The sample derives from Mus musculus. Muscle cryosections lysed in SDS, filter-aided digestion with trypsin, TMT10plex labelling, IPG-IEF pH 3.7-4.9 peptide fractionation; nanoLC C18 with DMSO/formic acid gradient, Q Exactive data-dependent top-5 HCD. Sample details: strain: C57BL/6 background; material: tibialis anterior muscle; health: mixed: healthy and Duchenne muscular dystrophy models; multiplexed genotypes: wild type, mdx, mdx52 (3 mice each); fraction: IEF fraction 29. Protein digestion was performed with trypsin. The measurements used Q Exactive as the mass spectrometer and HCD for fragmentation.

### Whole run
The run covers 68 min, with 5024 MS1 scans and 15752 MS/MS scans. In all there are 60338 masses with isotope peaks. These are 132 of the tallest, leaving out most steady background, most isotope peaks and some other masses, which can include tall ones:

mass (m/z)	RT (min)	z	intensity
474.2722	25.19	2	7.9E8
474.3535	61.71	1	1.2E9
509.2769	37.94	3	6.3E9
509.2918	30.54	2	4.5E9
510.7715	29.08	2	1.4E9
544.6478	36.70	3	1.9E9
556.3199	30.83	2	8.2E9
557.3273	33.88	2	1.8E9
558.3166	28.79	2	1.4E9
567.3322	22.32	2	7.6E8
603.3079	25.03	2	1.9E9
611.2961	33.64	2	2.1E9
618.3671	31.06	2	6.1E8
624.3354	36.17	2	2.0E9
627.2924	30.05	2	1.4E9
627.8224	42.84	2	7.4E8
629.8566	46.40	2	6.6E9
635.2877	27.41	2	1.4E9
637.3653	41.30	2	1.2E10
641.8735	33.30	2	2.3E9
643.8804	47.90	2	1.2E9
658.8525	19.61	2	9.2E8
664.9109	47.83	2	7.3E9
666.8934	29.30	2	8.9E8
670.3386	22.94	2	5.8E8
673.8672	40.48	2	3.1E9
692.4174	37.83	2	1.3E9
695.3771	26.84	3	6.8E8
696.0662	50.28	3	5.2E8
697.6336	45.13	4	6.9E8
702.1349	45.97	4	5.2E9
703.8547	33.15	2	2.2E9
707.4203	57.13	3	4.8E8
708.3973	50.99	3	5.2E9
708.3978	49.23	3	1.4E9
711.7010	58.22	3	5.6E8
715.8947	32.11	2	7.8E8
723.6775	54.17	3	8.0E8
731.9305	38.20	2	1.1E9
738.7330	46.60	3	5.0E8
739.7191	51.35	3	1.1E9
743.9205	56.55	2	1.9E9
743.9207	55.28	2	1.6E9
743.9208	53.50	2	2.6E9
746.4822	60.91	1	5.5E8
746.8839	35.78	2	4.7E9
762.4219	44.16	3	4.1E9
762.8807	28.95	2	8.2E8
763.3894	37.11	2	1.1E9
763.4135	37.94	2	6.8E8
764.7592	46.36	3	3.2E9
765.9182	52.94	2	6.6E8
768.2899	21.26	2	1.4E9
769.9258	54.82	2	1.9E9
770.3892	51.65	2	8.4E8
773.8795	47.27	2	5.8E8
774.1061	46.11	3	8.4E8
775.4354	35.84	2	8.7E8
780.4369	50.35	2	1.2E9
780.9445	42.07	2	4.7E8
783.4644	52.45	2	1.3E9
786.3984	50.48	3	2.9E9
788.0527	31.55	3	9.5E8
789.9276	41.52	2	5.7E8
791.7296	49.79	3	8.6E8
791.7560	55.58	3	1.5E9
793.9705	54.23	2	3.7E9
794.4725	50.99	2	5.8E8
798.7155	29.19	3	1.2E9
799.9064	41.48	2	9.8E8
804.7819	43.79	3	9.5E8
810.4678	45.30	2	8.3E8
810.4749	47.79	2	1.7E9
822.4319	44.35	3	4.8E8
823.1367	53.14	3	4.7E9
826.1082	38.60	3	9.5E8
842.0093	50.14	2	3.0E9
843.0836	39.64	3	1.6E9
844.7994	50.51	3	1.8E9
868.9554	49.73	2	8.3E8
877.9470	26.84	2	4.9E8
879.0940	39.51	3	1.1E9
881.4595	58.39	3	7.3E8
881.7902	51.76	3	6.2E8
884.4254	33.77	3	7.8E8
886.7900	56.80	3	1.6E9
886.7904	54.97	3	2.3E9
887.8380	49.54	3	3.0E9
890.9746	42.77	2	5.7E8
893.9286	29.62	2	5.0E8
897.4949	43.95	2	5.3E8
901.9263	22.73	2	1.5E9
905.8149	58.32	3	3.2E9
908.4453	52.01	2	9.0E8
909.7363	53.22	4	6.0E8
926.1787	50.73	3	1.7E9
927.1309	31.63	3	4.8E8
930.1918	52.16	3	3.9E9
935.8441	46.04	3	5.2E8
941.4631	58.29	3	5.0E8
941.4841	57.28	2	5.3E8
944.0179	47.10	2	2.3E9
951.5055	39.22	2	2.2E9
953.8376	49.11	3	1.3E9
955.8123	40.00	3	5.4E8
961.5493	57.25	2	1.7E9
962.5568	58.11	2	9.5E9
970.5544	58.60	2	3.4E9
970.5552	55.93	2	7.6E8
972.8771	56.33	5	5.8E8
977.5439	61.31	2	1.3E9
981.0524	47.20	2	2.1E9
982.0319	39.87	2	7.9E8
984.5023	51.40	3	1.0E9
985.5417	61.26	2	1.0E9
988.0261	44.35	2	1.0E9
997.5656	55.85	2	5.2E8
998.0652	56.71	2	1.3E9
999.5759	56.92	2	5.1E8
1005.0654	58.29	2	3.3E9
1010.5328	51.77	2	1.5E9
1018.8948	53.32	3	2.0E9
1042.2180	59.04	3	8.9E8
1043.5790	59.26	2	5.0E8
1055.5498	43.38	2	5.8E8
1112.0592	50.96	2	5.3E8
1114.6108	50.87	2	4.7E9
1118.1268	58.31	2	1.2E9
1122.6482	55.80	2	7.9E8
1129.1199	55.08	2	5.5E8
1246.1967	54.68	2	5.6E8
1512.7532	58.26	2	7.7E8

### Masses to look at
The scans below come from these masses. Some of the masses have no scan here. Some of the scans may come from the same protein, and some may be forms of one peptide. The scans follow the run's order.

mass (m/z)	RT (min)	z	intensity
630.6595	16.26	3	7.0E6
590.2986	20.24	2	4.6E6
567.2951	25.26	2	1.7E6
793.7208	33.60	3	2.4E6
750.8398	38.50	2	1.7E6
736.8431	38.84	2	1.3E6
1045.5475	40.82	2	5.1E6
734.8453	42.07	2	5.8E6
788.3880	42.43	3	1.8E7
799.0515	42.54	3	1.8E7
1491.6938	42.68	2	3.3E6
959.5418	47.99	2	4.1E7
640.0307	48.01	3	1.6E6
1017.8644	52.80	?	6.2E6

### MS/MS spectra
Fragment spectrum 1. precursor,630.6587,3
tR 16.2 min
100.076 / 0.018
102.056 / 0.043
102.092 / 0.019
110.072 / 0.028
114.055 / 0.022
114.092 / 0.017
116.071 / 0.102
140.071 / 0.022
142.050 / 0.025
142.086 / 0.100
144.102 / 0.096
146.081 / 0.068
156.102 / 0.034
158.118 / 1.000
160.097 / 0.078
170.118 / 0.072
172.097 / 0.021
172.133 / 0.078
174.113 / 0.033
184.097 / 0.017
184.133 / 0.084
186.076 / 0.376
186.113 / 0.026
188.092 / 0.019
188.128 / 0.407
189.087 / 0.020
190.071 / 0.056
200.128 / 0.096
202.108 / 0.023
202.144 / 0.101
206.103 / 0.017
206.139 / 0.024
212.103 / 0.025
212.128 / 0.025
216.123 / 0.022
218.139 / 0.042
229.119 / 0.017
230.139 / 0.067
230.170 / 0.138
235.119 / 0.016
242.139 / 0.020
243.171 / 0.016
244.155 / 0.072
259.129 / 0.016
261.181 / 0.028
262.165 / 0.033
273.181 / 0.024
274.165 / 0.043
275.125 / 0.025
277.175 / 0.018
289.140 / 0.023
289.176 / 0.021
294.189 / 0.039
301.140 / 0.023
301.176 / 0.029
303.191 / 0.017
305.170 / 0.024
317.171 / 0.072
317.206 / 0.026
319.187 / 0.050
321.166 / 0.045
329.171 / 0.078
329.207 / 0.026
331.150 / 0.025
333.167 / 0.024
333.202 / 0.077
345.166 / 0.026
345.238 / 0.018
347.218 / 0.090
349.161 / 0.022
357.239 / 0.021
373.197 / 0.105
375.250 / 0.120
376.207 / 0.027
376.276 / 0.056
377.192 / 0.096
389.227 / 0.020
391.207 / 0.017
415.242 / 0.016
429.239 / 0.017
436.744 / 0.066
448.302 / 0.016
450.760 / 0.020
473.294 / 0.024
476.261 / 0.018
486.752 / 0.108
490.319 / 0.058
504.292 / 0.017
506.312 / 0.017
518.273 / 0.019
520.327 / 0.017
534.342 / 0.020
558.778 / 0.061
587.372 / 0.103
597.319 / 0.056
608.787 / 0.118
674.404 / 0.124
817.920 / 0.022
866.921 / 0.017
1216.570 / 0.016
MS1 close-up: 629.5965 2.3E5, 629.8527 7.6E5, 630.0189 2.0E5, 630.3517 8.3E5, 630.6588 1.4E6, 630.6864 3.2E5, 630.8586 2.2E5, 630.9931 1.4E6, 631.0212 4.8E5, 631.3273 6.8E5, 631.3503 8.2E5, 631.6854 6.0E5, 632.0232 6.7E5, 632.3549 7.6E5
Annotation:
376.276: y1 +K(+229.16)
490.319: y2 +N
587.372: y3 +P
294.189: y3++
674.404: y4 +S
429.239: b4++
486.752: b5++ +D
1216.570: b7 +ED
608.787: b7++
473.294: y2-NH3
102.056: imm(E)
230.170: whole tag
Putative IDs:
1) (+229.16)-K(+100.02)RNEDEDSPNK(+229.16) - weak
Source protein: Large ribosomal subunit protein eL31 (Rpl31, P62900), if the peptide is right

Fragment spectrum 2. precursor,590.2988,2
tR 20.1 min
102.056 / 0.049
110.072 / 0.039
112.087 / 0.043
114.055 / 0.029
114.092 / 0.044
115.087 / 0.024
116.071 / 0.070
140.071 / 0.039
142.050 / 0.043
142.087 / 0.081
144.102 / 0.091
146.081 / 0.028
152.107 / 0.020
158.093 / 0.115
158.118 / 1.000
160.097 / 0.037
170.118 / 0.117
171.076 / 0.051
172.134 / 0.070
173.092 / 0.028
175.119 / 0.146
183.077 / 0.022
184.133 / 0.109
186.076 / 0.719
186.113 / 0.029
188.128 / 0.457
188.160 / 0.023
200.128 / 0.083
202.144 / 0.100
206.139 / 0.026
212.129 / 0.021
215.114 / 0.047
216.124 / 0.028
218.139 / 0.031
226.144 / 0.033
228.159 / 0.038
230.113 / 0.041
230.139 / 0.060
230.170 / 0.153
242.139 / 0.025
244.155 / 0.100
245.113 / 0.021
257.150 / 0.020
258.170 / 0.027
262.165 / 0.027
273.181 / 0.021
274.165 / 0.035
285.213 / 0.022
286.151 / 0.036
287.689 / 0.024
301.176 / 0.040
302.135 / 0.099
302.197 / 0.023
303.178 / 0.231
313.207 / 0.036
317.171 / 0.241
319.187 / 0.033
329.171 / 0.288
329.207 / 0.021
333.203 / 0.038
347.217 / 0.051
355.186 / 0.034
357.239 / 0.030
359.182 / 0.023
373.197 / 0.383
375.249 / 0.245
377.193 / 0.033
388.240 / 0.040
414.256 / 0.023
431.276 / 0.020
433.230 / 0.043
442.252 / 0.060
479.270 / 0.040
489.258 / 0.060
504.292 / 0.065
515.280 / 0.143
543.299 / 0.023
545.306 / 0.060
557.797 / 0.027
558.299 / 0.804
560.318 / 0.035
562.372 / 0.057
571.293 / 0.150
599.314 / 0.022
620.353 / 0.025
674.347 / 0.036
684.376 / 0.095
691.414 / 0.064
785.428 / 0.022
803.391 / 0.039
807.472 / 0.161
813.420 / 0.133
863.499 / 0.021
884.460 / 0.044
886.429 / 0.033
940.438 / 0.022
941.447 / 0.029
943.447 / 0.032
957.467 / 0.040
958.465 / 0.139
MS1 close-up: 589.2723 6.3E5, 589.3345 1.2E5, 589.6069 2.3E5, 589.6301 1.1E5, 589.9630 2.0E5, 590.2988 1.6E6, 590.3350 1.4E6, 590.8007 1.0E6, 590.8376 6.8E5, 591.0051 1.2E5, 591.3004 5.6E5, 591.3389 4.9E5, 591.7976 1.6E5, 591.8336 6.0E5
Annotation:
175.119: y1 +R
303.178: y3 +AG
545.306: y5 +LE
674.347: y6 +E
803.391: y7 +E
158.093: y1-NH3
215.114: y2-NH3
286.151: y3-NH3
442.252: b2-CH4SO
571.293: b3-CH4SO
684.376: b4-CH4SO
813.420: b5-CH4SO
884.460: b6-CH4SO
558.299: precursor-CH4SO++
102.056: imm(E)
112.087: imm(R-NH3)
230.170: whole tag
Putative IDs:
1) (+229.16)-M(+15.99)EELEAGR - moderate
Source protein: Galactokinase (Galk1, Q9R0N0), if the peptide is right

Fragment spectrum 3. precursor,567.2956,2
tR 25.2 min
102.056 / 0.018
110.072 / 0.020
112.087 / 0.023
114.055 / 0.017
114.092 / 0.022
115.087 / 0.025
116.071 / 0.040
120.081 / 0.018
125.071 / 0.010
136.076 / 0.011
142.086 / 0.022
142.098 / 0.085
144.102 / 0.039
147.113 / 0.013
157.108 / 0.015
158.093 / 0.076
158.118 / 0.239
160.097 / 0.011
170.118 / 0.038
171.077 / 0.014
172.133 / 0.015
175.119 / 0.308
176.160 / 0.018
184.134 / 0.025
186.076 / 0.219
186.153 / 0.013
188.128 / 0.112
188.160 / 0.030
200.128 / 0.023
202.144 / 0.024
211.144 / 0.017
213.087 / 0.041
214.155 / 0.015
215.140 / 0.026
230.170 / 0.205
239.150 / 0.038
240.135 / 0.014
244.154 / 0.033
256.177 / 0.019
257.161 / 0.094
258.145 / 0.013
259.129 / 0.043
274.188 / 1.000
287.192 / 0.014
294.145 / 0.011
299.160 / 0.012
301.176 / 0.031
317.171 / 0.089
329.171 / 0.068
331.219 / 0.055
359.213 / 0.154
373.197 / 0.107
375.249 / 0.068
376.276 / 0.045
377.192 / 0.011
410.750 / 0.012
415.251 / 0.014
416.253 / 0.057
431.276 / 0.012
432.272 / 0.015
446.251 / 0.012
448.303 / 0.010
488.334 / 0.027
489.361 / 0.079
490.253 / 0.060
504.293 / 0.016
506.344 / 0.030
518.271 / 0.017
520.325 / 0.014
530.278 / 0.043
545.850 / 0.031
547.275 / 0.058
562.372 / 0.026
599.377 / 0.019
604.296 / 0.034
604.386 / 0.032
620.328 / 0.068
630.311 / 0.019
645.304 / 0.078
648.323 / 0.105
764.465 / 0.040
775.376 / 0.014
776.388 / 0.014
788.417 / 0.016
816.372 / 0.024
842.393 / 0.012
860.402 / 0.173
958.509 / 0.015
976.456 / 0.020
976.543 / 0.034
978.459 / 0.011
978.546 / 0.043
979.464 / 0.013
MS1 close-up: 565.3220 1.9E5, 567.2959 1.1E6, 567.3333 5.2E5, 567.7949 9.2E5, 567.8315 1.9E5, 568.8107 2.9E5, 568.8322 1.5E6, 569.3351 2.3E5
Annotation:
175.119: y1 +R
274.188: y2 +V
775.376: y7
359.213: b1 +(+229.16)-E
490.253: b2 +M
547.275: b3 +G
648.323: b4 +T
860.402: b6 +PD
157.108: y1-H2O
158.093: y1-NH3
256.177: y2-H2O
257.161: y2-NH3
630.311: b4-H2O
842.393: b6-H2O
331.219: a1
620.328: a4
213.087: internal PD
102.056: imm(E)
112.087: imm(R-NH3)
230.170: whole tag
Putative IDs:
1) (+229.16)-EMGTPDVR - strong
Source protein: Large ribosomal subunit protein eL31 (Rpl31, P62900)

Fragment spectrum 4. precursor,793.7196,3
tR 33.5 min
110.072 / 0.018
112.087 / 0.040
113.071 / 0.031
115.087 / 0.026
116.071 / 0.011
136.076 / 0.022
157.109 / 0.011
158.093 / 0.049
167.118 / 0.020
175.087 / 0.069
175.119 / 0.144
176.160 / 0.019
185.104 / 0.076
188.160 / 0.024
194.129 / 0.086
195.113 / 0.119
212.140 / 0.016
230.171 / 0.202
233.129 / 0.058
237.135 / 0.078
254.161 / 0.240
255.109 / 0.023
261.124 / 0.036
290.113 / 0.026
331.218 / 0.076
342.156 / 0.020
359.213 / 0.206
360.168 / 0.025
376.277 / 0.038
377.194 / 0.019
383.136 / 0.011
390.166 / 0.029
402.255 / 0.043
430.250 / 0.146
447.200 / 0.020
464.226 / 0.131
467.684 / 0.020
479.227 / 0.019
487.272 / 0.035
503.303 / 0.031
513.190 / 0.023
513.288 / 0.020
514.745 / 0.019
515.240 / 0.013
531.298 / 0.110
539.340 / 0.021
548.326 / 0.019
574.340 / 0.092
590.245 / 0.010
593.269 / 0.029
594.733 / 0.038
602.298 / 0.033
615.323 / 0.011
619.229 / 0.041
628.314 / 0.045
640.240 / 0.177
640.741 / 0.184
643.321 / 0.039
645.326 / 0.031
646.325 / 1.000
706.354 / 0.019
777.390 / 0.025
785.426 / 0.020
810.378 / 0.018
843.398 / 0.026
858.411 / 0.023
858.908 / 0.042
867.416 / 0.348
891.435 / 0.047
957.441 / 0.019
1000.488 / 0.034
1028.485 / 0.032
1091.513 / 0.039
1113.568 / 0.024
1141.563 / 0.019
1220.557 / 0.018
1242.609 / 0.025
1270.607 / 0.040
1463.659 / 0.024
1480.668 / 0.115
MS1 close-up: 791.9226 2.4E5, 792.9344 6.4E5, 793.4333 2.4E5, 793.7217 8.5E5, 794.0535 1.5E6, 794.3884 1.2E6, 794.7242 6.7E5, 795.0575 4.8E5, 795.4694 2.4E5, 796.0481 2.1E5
Annotation:
175.119: y1 +R
377.194: y2 +W(+15.99)
464.226: y3 +S
593.269: y4 +E
706.354: y5 +I
777.390: y6 +A
891.435: y7 +N
1091.513: y9 +AE
1220.557: y10 +E
1480.668: y12 +PY
867.416: y14++ +PR
359.213: b1 +(+229.16)-E
430.250: b2 +A
531.298: b3 +T
646.325: b4 +D
157.109: y1-H2O
158.093: y1-NH3
360.168: y2-NH3
447.200: y3-NH3
1463.659: y12-NH3
810.378: y13-NH3++
858.411: y14-H2O++
858.908: y14-NH3++
513.288: b3-H2O
628.314: b4-H2O
331.218: a1
402.255: a2
503.303: a3
233.129: internal PY-CO
254.161: internal PR
261.124: internal PY
290.113: internal SW(+15.99)
390.166: internal PYE
590.245: internal PYEAE
643.321: internal PRPYE
112.087: imm(R-NH3)
136.076: imm(Y)
230.171: whole tag
Putative IDs:
1) (+229.16)-EATDPRPYEAENAIESW(+15.99)R - strong
Source protein: F-actin-capping protein subunit alpha-2 (Capza2, P47754)

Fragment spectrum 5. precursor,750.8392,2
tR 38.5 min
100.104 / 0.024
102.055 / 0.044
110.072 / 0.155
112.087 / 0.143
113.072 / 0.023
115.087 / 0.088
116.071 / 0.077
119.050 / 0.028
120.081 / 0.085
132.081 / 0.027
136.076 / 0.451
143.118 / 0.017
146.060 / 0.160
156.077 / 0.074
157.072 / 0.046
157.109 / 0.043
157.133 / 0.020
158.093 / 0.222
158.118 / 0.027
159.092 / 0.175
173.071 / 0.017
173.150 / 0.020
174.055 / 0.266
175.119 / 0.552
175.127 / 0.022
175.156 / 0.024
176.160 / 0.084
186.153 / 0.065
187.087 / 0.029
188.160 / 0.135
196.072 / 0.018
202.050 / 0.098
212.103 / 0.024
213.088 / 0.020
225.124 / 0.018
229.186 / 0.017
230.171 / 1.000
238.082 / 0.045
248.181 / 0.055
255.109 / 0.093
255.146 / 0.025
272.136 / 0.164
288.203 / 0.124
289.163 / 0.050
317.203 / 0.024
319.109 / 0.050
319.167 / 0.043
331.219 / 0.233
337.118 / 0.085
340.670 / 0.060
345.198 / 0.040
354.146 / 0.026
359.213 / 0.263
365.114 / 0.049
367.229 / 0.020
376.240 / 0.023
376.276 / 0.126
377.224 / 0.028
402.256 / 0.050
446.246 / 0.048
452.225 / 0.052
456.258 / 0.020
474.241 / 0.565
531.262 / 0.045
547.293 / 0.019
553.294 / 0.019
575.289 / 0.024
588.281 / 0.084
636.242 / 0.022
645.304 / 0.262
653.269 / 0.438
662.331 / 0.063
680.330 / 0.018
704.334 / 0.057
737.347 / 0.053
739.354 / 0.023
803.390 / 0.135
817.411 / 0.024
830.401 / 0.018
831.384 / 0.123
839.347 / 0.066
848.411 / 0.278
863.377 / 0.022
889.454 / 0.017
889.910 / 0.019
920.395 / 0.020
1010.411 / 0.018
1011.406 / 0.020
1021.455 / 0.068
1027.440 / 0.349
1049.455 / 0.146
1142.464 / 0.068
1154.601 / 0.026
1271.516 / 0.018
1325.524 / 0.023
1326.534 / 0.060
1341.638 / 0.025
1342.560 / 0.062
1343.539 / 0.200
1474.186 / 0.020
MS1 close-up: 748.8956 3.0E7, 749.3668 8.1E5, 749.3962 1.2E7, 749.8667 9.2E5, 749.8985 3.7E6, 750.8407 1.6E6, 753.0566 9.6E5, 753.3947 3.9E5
Annotation:
175.119: y1 +R
289.163: y2 +N
452.225: y3 +Y
1027.440: y8
1142.464: y9 +D
359.213: b1 +(+229.16)-E
474.241: b2 +D
531.262: b3 +G
588.281: b4 +G
645.304: b5 +G
831.384: b6 +W
1049.455: b7 +W(+31.99)
157.109: y1-H2O
158.093: y1-NH3
272.136: y2-NH3
653.269: y4-NH3
839.347: y5-NH3
1010.411: y8-NH3
331.219: a1
446.246: a2
803.390: a6
1021.455: a7
102.055: imm(E)
112.087: imm(R-NH3)
136.076: imm(Y)
159.092: imm(W)
230.171: whole tag
1011.406: y8-NH3 iso1
Putative IDs:
1) (+229.16)-EDGGGWW(+31.99)YNR - strong
2) (+229.16)-EDGGGW(+31.99)WYNR - very weak
Localization is not certain.
Source protein: Fibrinogen beta chain (Fgb, Q8K0E8)

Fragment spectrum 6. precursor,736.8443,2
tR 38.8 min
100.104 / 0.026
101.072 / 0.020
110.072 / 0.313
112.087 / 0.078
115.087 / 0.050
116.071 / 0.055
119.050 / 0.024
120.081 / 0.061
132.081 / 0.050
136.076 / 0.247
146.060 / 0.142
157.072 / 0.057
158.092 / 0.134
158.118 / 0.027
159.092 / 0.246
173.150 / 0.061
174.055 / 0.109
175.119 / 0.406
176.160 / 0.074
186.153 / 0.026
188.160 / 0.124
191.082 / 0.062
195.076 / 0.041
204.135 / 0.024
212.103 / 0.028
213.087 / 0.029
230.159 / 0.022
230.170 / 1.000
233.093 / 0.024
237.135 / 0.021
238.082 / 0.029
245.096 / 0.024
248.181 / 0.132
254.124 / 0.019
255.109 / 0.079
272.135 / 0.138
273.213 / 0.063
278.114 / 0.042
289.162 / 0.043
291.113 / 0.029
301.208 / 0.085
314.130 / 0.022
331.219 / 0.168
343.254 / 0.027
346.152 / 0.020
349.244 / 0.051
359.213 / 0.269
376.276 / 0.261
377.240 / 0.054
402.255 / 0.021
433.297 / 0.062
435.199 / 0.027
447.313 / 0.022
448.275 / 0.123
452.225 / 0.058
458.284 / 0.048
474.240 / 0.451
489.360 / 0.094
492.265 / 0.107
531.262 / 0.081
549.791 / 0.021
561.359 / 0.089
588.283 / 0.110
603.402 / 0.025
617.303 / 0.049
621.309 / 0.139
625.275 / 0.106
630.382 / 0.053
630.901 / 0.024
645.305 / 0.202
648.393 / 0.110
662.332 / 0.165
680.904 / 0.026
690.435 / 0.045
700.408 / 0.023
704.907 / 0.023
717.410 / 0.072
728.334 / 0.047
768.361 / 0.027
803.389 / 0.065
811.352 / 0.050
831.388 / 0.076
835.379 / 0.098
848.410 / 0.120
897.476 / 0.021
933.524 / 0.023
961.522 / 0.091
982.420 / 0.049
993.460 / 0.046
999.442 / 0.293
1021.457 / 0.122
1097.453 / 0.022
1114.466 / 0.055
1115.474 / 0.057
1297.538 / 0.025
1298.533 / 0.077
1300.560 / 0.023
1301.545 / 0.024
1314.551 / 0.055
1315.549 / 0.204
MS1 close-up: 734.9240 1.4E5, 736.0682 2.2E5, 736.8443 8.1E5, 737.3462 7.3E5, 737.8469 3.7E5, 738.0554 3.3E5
Compared with scan 5, the neutral mass is about 27.99 Da lighter. Shared peaks include that scan's b2, b3, b4, b5, b6, y1, y2 and y3. Moved by the same mass: that scan's b7 to 1021.457, y8 to 999.442, y9 to 1114.466.
Annotation:
175.119: y1 +R
289.162: y2 +N
452.225: y3 +Y
999.442: y8
1114.466: y9 +D
359.213: b1 +(+229.16)-E
474.240: b2 +D
531.262: b3 +G
588.283: b4 +G
645.305: b5 +G
831.388: b6 +W
1021.457: b7 +W(+3.99)
158.092: y1-NH3
272.135: y2-NH3
435.199: y3-NH3
625.275: y4-NH3
811.352: y5-NH3
982.420: y8-NH3
1097.453: y9-NH3
331.219: a1
803.389: a6
993.460: a7
728.334: precursor-NH3++
112.087: imm(R-NH3)
136.076: imm(Y)
159.092: imm(W)
230.170: whole tag
1115.474: y9 iso1
Putative IDs:
1) (+229.16)-EDGGGWW(+3.99)YNR - moderate
2) (+229.16)-EDGGGW(+3.99)WYNR - very weak
Localization is not certain.
Source protein: Fibrinogen beta chain (Fgb, Q8K0E8)

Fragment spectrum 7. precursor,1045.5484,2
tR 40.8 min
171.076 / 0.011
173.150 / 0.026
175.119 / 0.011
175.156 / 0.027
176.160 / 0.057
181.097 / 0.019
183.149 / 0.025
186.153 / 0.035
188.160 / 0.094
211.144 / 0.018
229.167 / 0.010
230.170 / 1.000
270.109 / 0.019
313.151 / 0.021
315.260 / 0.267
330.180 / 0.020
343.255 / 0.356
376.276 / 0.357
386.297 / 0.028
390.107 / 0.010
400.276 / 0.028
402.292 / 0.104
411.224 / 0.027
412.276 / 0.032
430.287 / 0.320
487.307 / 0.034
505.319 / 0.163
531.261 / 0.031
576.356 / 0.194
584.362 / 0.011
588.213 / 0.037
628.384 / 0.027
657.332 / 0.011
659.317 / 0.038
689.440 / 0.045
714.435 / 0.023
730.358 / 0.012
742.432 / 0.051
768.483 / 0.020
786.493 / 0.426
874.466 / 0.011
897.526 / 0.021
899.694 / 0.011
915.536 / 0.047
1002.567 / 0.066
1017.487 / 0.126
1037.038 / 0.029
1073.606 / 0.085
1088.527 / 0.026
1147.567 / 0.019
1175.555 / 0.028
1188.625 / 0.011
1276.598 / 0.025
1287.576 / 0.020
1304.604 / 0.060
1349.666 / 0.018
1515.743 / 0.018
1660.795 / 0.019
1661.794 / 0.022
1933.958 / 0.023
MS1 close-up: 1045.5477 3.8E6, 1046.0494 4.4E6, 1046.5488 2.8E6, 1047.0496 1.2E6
Annotation:
376.276: y1 +K(+229.16)
505.319: y2 +E
576.356: y3 +A
689.440: y4 +L
786.493: y5 +P
915.536: y6 +E
1002.567: y7 +S
1073.606: y8 +A
1188.625: y9 +D
1660.795: y13
343.255: b1 +(+229.16)-L
430.287: b2 +S
628.384: b4 +PT
742.432: b5 +N
1017.487: b7 +C(+57.02)D
1088.527: b8 +A
1175.555: b9 +S
1304.604: b10 +E
487.307: y2-H2O
768.483: y5-H2O
897.526: y6-H2O
412.276: b2-H2O
1287.576: b10-NH3
315.260: a1
402.292: a2
714.435: a5
1147.567: a9
1276.598: a10
1037.038: precursor-NH3++
183.149: internal PL-CO
211.144: internal PL
313.151: internal PTN
390.107: internal NC(+57.02)D
411.224: internal EPLA
588.213: internal PTNC(+57.02)D
230.170: whole tag
1661.794: y13 iso1
Putative IDs:
1) (+229.16)-LSPTNC(+57.02)DASEPLAEK(+229.16) - very strong
Source protein: Histidine-rich glycoprotein (Hrg, Q9ESB3)

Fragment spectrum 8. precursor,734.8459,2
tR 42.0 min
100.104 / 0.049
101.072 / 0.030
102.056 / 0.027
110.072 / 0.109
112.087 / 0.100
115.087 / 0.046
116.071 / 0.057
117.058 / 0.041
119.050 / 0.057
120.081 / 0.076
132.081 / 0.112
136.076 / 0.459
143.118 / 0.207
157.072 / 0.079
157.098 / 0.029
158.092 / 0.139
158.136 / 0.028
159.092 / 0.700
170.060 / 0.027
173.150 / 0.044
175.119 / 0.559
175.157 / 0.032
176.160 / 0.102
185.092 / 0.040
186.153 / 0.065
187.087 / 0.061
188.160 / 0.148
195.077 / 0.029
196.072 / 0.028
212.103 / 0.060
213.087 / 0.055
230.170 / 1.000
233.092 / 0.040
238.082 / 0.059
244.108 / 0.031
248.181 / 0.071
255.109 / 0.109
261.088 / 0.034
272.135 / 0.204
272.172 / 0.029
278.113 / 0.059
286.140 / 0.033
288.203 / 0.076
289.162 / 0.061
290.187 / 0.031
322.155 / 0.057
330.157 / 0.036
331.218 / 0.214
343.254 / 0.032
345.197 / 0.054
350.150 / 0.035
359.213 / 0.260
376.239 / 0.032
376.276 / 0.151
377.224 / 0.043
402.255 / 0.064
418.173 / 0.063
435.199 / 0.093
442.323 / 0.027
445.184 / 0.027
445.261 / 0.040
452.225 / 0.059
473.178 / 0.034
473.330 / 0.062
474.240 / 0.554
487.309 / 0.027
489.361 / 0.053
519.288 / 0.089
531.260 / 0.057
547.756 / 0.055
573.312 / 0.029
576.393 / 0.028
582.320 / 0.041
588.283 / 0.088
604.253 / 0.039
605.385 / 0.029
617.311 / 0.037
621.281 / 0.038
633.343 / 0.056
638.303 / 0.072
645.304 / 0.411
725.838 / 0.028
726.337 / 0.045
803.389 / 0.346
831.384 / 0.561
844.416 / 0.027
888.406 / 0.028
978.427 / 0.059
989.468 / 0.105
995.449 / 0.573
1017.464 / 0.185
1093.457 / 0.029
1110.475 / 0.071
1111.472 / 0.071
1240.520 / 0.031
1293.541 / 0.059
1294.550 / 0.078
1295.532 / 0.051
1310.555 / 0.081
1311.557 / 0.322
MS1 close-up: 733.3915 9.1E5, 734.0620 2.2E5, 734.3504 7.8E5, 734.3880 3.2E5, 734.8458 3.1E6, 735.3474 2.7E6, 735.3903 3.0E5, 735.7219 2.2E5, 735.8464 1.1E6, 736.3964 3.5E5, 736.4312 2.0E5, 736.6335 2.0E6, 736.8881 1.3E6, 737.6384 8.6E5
Relative to scan 5, the neutral mass is about 31.99 Da lighter. Shared peaks include scan 5's b2, b3, b4, b5, b6, y1, y2 and y3. Shifted by that mass: scan 5's b7 to 1017.464, y8 to 995.449, y9 to 1110.475.
Annotation:
175.119: y1 +R
289.162: y2 +N
452.225: y3 +Y
638.303: y4 +W
995.449: y8
1110.475: y9 +D
359.213: b1 +(+229.16)-E
474.240: b2 +D
531.260: b3 +G
588.283: b4 +G
645.304: b5 +G
831.384: b6 +W
1017.464: b7 +W
158.092: y1-NH3
272.135: y2-NH3
435.199: y3-NH3
621.281: y4-NH3
978.427: y8-NH3
1093.457: y9-NH3
331.218: a1
617.311: a5
803.389: a6
989.468: a7
725.838: precursor-H2O++
726.337: precursor-NH3++
244.108: internal GW
278.113: internal YN
322.155: internal WY-CO
350.150: internal WY
102.056: imm(E)
112.087: imm(R-NH3)
136.076: imm(Y)
159.092: imm(W)
230.170: whole tag
1111.472: y9 iso1
Putative IDs:
1) (+229.16)-EDGGGWWYNR - very strong
Source protein: Fibrinogen beta chain (Fgb, Q8K0E8)

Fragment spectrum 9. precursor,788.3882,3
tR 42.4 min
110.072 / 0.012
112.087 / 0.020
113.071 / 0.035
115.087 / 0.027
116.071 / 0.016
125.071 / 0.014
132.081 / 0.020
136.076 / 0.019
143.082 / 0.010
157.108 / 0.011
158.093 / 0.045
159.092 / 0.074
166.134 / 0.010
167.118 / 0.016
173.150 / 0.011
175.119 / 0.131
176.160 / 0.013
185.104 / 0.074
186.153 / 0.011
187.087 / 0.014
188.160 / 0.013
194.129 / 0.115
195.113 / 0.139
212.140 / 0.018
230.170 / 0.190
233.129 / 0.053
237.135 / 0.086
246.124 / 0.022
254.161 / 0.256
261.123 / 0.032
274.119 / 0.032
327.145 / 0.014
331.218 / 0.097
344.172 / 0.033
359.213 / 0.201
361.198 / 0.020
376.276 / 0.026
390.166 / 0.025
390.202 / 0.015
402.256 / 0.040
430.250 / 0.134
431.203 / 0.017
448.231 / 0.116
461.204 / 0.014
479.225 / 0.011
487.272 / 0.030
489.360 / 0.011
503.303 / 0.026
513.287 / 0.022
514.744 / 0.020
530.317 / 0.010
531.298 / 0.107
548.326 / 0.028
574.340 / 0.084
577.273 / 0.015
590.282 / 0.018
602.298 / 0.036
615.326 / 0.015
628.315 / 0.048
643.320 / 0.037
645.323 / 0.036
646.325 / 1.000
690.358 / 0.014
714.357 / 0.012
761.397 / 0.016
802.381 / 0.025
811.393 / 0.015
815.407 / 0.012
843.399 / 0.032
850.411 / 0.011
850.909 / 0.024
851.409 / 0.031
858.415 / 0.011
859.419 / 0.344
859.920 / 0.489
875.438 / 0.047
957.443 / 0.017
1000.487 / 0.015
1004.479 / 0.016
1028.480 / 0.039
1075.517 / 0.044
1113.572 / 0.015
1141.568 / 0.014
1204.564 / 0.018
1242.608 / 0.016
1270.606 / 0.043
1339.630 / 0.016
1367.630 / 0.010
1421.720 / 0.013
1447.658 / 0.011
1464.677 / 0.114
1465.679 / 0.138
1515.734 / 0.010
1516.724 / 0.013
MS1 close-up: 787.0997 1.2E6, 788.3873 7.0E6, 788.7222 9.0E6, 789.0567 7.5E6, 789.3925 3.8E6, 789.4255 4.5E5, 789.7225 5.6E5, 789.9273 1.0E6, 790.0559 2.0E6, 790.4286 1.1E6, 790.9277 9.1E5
Against scan 4, the neutral mass is about 15.99 Da lighter. Shared peaks include that scan's b1, b2, b3, b4 and y1. Shifted by that mass: that scan's y2 to 361.198, y3 to 448.231, y4 to 577.273, y5 to 690.358, y6 to 761.397.
Annotation:
175.119: y1 +R
361.198: y2 +W
448.231: y3 +S
577.273: y4 +E
690.358: y5 +I
761.397: y6 +A
875.438: y7 +N
1004.479: y8 +E
1075.517: y9 +A
1204.564: y10 +E
1367.630: y11 +Y
1464.677: y12 +P
859.419: y14++ +PR
359.213: b1 +(+229.16)-E
430.250: b2 +A
531.298: b3 +T
646.325: b4 +D
157.108: y1-H2O
158.093: y1-NH3
344.172: y2-NH3
431.203: y3-NH3
858.415: y7-NH3
1447.658: y12-NH3
802.381: y13-NH3++
850.411: y14-H2O++
850.909: y14-NH3++
513.287: b3-H2O
628.315: b4-H2O
331.218: a1
402.256: a2
503.303: a3
233.129: internal PY-CO
246.124: internal SW-CO
254.161: internal PR
261.123: internal PY
274.119: internal SW
390.166: internal PYE
461.204: internal PYEA
643.320: internal PRPYE
714.357: internal PRPYEA
112.087: imm(R-NH3)
136.076: imm(Y)
159.092: imm(W)
230.170: whole tag
851.409: y14-NH3++ iso1
859.920: y14++ iso1
1465.679: y12 iso1
Putative IDs:
1) (+229.16)-EATDPRPYEAENAIESWR - very strong
Source protein: F-actin-capping protein subunit alpha-2 (Capza2, P47754)

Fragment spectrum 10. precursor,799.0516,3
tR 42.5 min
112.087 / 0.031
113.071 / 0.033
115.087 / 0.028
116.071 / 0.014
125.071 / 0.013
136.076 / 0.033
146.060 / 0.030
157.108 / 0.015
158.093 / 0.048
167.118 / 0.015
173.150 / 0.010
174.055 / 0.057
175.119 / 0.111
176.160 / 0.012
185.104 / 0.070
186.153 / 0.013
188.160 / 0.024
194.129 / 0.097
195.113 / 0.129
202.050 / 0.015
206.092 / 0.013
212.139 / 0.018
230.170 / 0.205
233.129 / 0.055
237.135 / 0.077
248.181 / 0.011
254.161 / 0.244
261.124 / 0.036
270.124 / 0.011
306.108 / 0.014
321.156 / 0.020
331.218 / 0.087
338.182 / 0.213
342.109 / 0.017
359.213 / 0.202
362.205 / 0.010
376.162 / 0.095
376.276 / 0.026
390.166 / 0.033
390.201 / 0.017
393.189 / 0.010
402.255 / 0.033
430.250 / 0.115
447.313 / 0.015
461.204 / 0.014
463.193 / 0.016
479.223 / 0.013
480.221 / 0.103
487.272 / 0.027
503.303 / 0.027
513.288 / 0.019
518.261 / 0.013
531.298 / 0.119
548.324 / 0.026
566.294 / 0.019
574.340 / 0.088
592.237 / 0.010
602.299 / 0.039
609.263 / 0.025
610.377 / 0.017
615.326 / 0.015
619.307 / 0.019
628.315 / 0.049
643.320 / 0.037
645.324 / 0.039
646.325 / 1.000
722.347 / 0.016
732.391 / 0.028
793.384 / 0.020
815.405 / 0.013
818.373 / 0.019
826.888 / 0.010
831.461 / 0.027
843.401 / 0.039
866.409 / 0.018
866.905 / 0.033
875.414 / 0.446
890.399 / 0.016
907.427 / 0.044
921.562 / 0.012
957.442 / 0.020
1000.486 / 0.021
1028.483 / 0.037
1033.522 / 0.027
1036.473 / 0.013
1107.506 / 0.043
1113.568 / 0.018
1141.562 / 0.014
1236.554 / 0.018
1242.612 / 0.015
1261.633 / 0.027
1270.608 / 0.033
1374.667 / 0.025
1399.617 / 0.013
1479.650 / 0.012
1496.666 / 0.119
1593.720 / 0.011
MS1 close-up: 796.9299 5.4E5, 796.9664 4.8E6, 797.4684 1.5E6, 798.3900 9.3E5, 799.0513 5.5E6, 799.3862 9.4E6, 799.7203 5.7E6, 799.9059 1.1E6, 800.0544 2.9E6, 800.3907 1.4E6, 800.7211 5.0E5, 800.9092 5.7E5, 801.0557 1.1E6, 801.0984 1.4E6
Against scan 9, this peptide measures about 31.99 Da heavier. The peaks in common include that scan's b1, b2, b3, b4 and y1. Shifted by that mass: that scan's y2 to 393.189, y3 to 480.221, y4 to 609.263, y5 to 722.347, y6 to 793.384.
Annotation:
175.119: y1 +R
393.189: y2 +W(+31.99)
480.221: y3 +S
609.263: y4 +E
722.347: y5 +I
793.384: y6 +A
907.427: y7 +N
1036.473: y8 +E
1107.506: y9 +A
1236.554: y10 +E
1399.617: y11 +Y
1496.666: y12 +P
826.888: y13++ +R
875.414: y14++ +P
359.213: b1 +(+229.16)-E
430.250: b2 +A
531.298: b3 +T
646.325: b4 +D
157.108: y1-H2O
158.093: y1-NH3
376.162: y2-NH3
463.193: y3-NH3
592.237: y4-NH3
890.399: y7-NH3
1479.650: y12-NH3
818.373: y13-NH3++
866.409: y14-H2O++
866.905: y14-NH3++
513.288: b3-H2O
628.315: b4-H2O
331.218: a1
402.255: a2
503.303: a3
233.129: internal PY-CO
254.161: internal PR
261.124: internal PY
306.108: internal SW(+31.99)
390.166: internal PYE
461.204: internal PYEA
643.320: internal PRPYE
112.087: imm(R-NH3)
136.076: imm(Y)
230.170: whole tag
Putative IDs:
1) (+229.16)-EATDPRPYEAENAIESW(+31.99)R - strong
Source protein: F-actin-capping protein subunit alpha-2 (Capza2, P47754)

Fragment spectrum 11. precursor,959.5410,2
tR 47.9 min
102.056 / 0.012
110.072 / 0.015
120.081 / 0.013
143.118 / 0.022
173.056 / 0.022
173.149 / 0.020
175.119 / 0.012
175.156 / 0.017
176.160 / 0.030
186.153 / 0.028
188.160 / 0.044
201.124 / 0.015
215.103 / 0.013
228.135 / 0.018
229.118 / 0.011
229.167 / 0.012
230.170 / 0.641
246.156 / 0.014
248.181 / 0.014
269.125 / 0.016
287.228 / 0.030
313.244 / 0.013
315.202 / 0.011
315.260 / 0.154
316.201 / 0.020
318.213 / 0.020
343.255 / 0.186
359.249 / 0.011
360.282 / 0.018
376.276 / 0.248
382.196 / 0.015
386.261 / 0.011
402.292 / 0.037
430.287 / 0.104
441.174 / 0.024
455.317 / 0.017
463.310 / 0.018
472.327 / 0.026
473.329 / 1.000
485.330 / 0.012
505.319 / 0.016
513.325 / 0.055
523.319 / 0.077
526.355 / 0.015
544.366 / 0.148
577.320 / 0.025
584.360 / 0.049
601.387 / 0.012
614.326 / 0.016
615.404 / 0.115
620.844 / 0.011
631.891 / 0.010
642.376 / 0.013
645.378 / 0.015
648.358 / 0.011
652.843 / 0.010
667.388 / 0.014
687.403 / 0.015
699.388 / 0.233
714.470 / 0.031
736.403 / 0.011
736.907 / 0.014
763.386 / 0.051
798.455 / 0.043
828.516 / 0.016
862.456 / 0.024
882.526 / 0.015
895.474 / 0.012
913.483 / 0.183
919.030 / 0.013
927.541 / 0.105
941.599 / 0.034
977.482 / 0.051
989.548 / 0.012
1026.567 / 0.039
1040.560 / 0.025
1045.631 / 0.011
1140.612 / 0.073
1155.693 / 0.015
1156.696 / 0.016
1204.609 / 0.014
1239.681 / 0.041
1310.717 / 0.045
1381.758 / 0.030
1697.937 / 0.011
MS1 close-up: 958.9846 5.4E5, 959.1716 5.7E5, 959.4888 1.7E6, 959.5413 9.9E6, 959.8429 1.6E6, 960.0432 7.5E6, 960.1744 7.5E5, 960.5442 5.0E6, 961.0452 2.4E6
Annotation:
376.276: y1 +K(+229.16)
473.329: y2 +P
544.366: y3 +A
615.404: y4 +A
714.470: y5 +V
828.516: y6 +N
941.599: y7 +L
1155.693: y9 +VD
343.255: b1 +(+229.16)-I
430.287: b2 +S
577.320: b3 +M(+15.99)
648.358: b4 +A
763.386: b5 +D
862.456: b6 +V
977.482: b7 +D
1204.609: b9 +LN
359.249: y1-NH3
455.317: y2-H2O
526.355: y3-H2O
513.325: b3-CH4SO
584.360: b4-CH4SO
699.388: b5-CH4SO
798.455: b6-CH4SO
913.483: b7-CH4SO
1026.567: b8-CH4SO
1140.612: b9-CH4SO
1239.681: b10-CH4SO
1310.717: b11-CH4SO
1381.758: b12-CH4SO
315.260: a1
402.292: a2
927.541: precursor-CH4SO++
201.124: internal DL-CO
215.103: internal DV
228.135: internal LN
229.118: internal DL
230.170: whole tag
1156.696: y9 iso1
Putative IDs:
1) (+229.16)-ISM(+15.99)ADVDLNVAAPK(+229.16) - very strong
Source protein: AHNAK nucleoprotein (Ahnak, E9Q616)

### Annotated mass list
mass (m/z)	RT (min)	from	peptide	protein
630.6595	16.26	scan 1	(+229.16)-K(+100.02)RNEDEDSPNK(+229.16) (only a guess)	Rpl31, if the peptide is right
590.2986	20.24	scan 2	(+229.16)-M(+15.99)EELEAGR (uncertain)	Galk1, if the peptide is right
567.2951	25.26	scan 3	(+229.16)-EMGTPDVR	Rpl31
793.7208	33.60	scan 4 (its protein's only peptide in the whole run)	(+229.16)-EATDPRPYEAENAIESW(+15.99)R	Capza2 (rests on one peptide)
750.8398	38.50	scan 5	(+229.16)-EDGGGWW(+31.99)YNR (site uncertain)	Fgb
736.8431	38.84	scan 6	(+229.16)-EDGGGWW(+3.99)YNR (site uncertain)	Fgb
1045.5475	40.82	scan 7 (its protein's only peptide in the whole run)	(+229.16)-LSPTNC(+57.02)DASEPLAEK(+229.16)	Hrg (rests on one peptide)
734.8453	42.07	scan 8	(+229.16)-EDGGGWWYNR	Fgb
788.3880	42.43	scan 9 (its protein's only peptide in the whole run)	(+229.16)-EATDPRPYEAENAIESWR	Capza2 (rests on one peptide)
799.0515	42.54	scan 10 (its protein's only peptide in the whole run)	(+229.16)-EATDPRPYEAENAIESW(+31.99)R	Capza2 (rests on one peptide)
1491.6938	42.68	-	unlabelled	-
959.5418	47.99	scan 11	(+229.16)-ISM(+15.99)ADVDLNVAAPK(+229.16)	Ahnak
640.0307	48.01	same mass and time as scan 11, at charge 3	(+229.16)-ISM(+15.99)ADVDLNVAAPK(+229.16)	Ahnak
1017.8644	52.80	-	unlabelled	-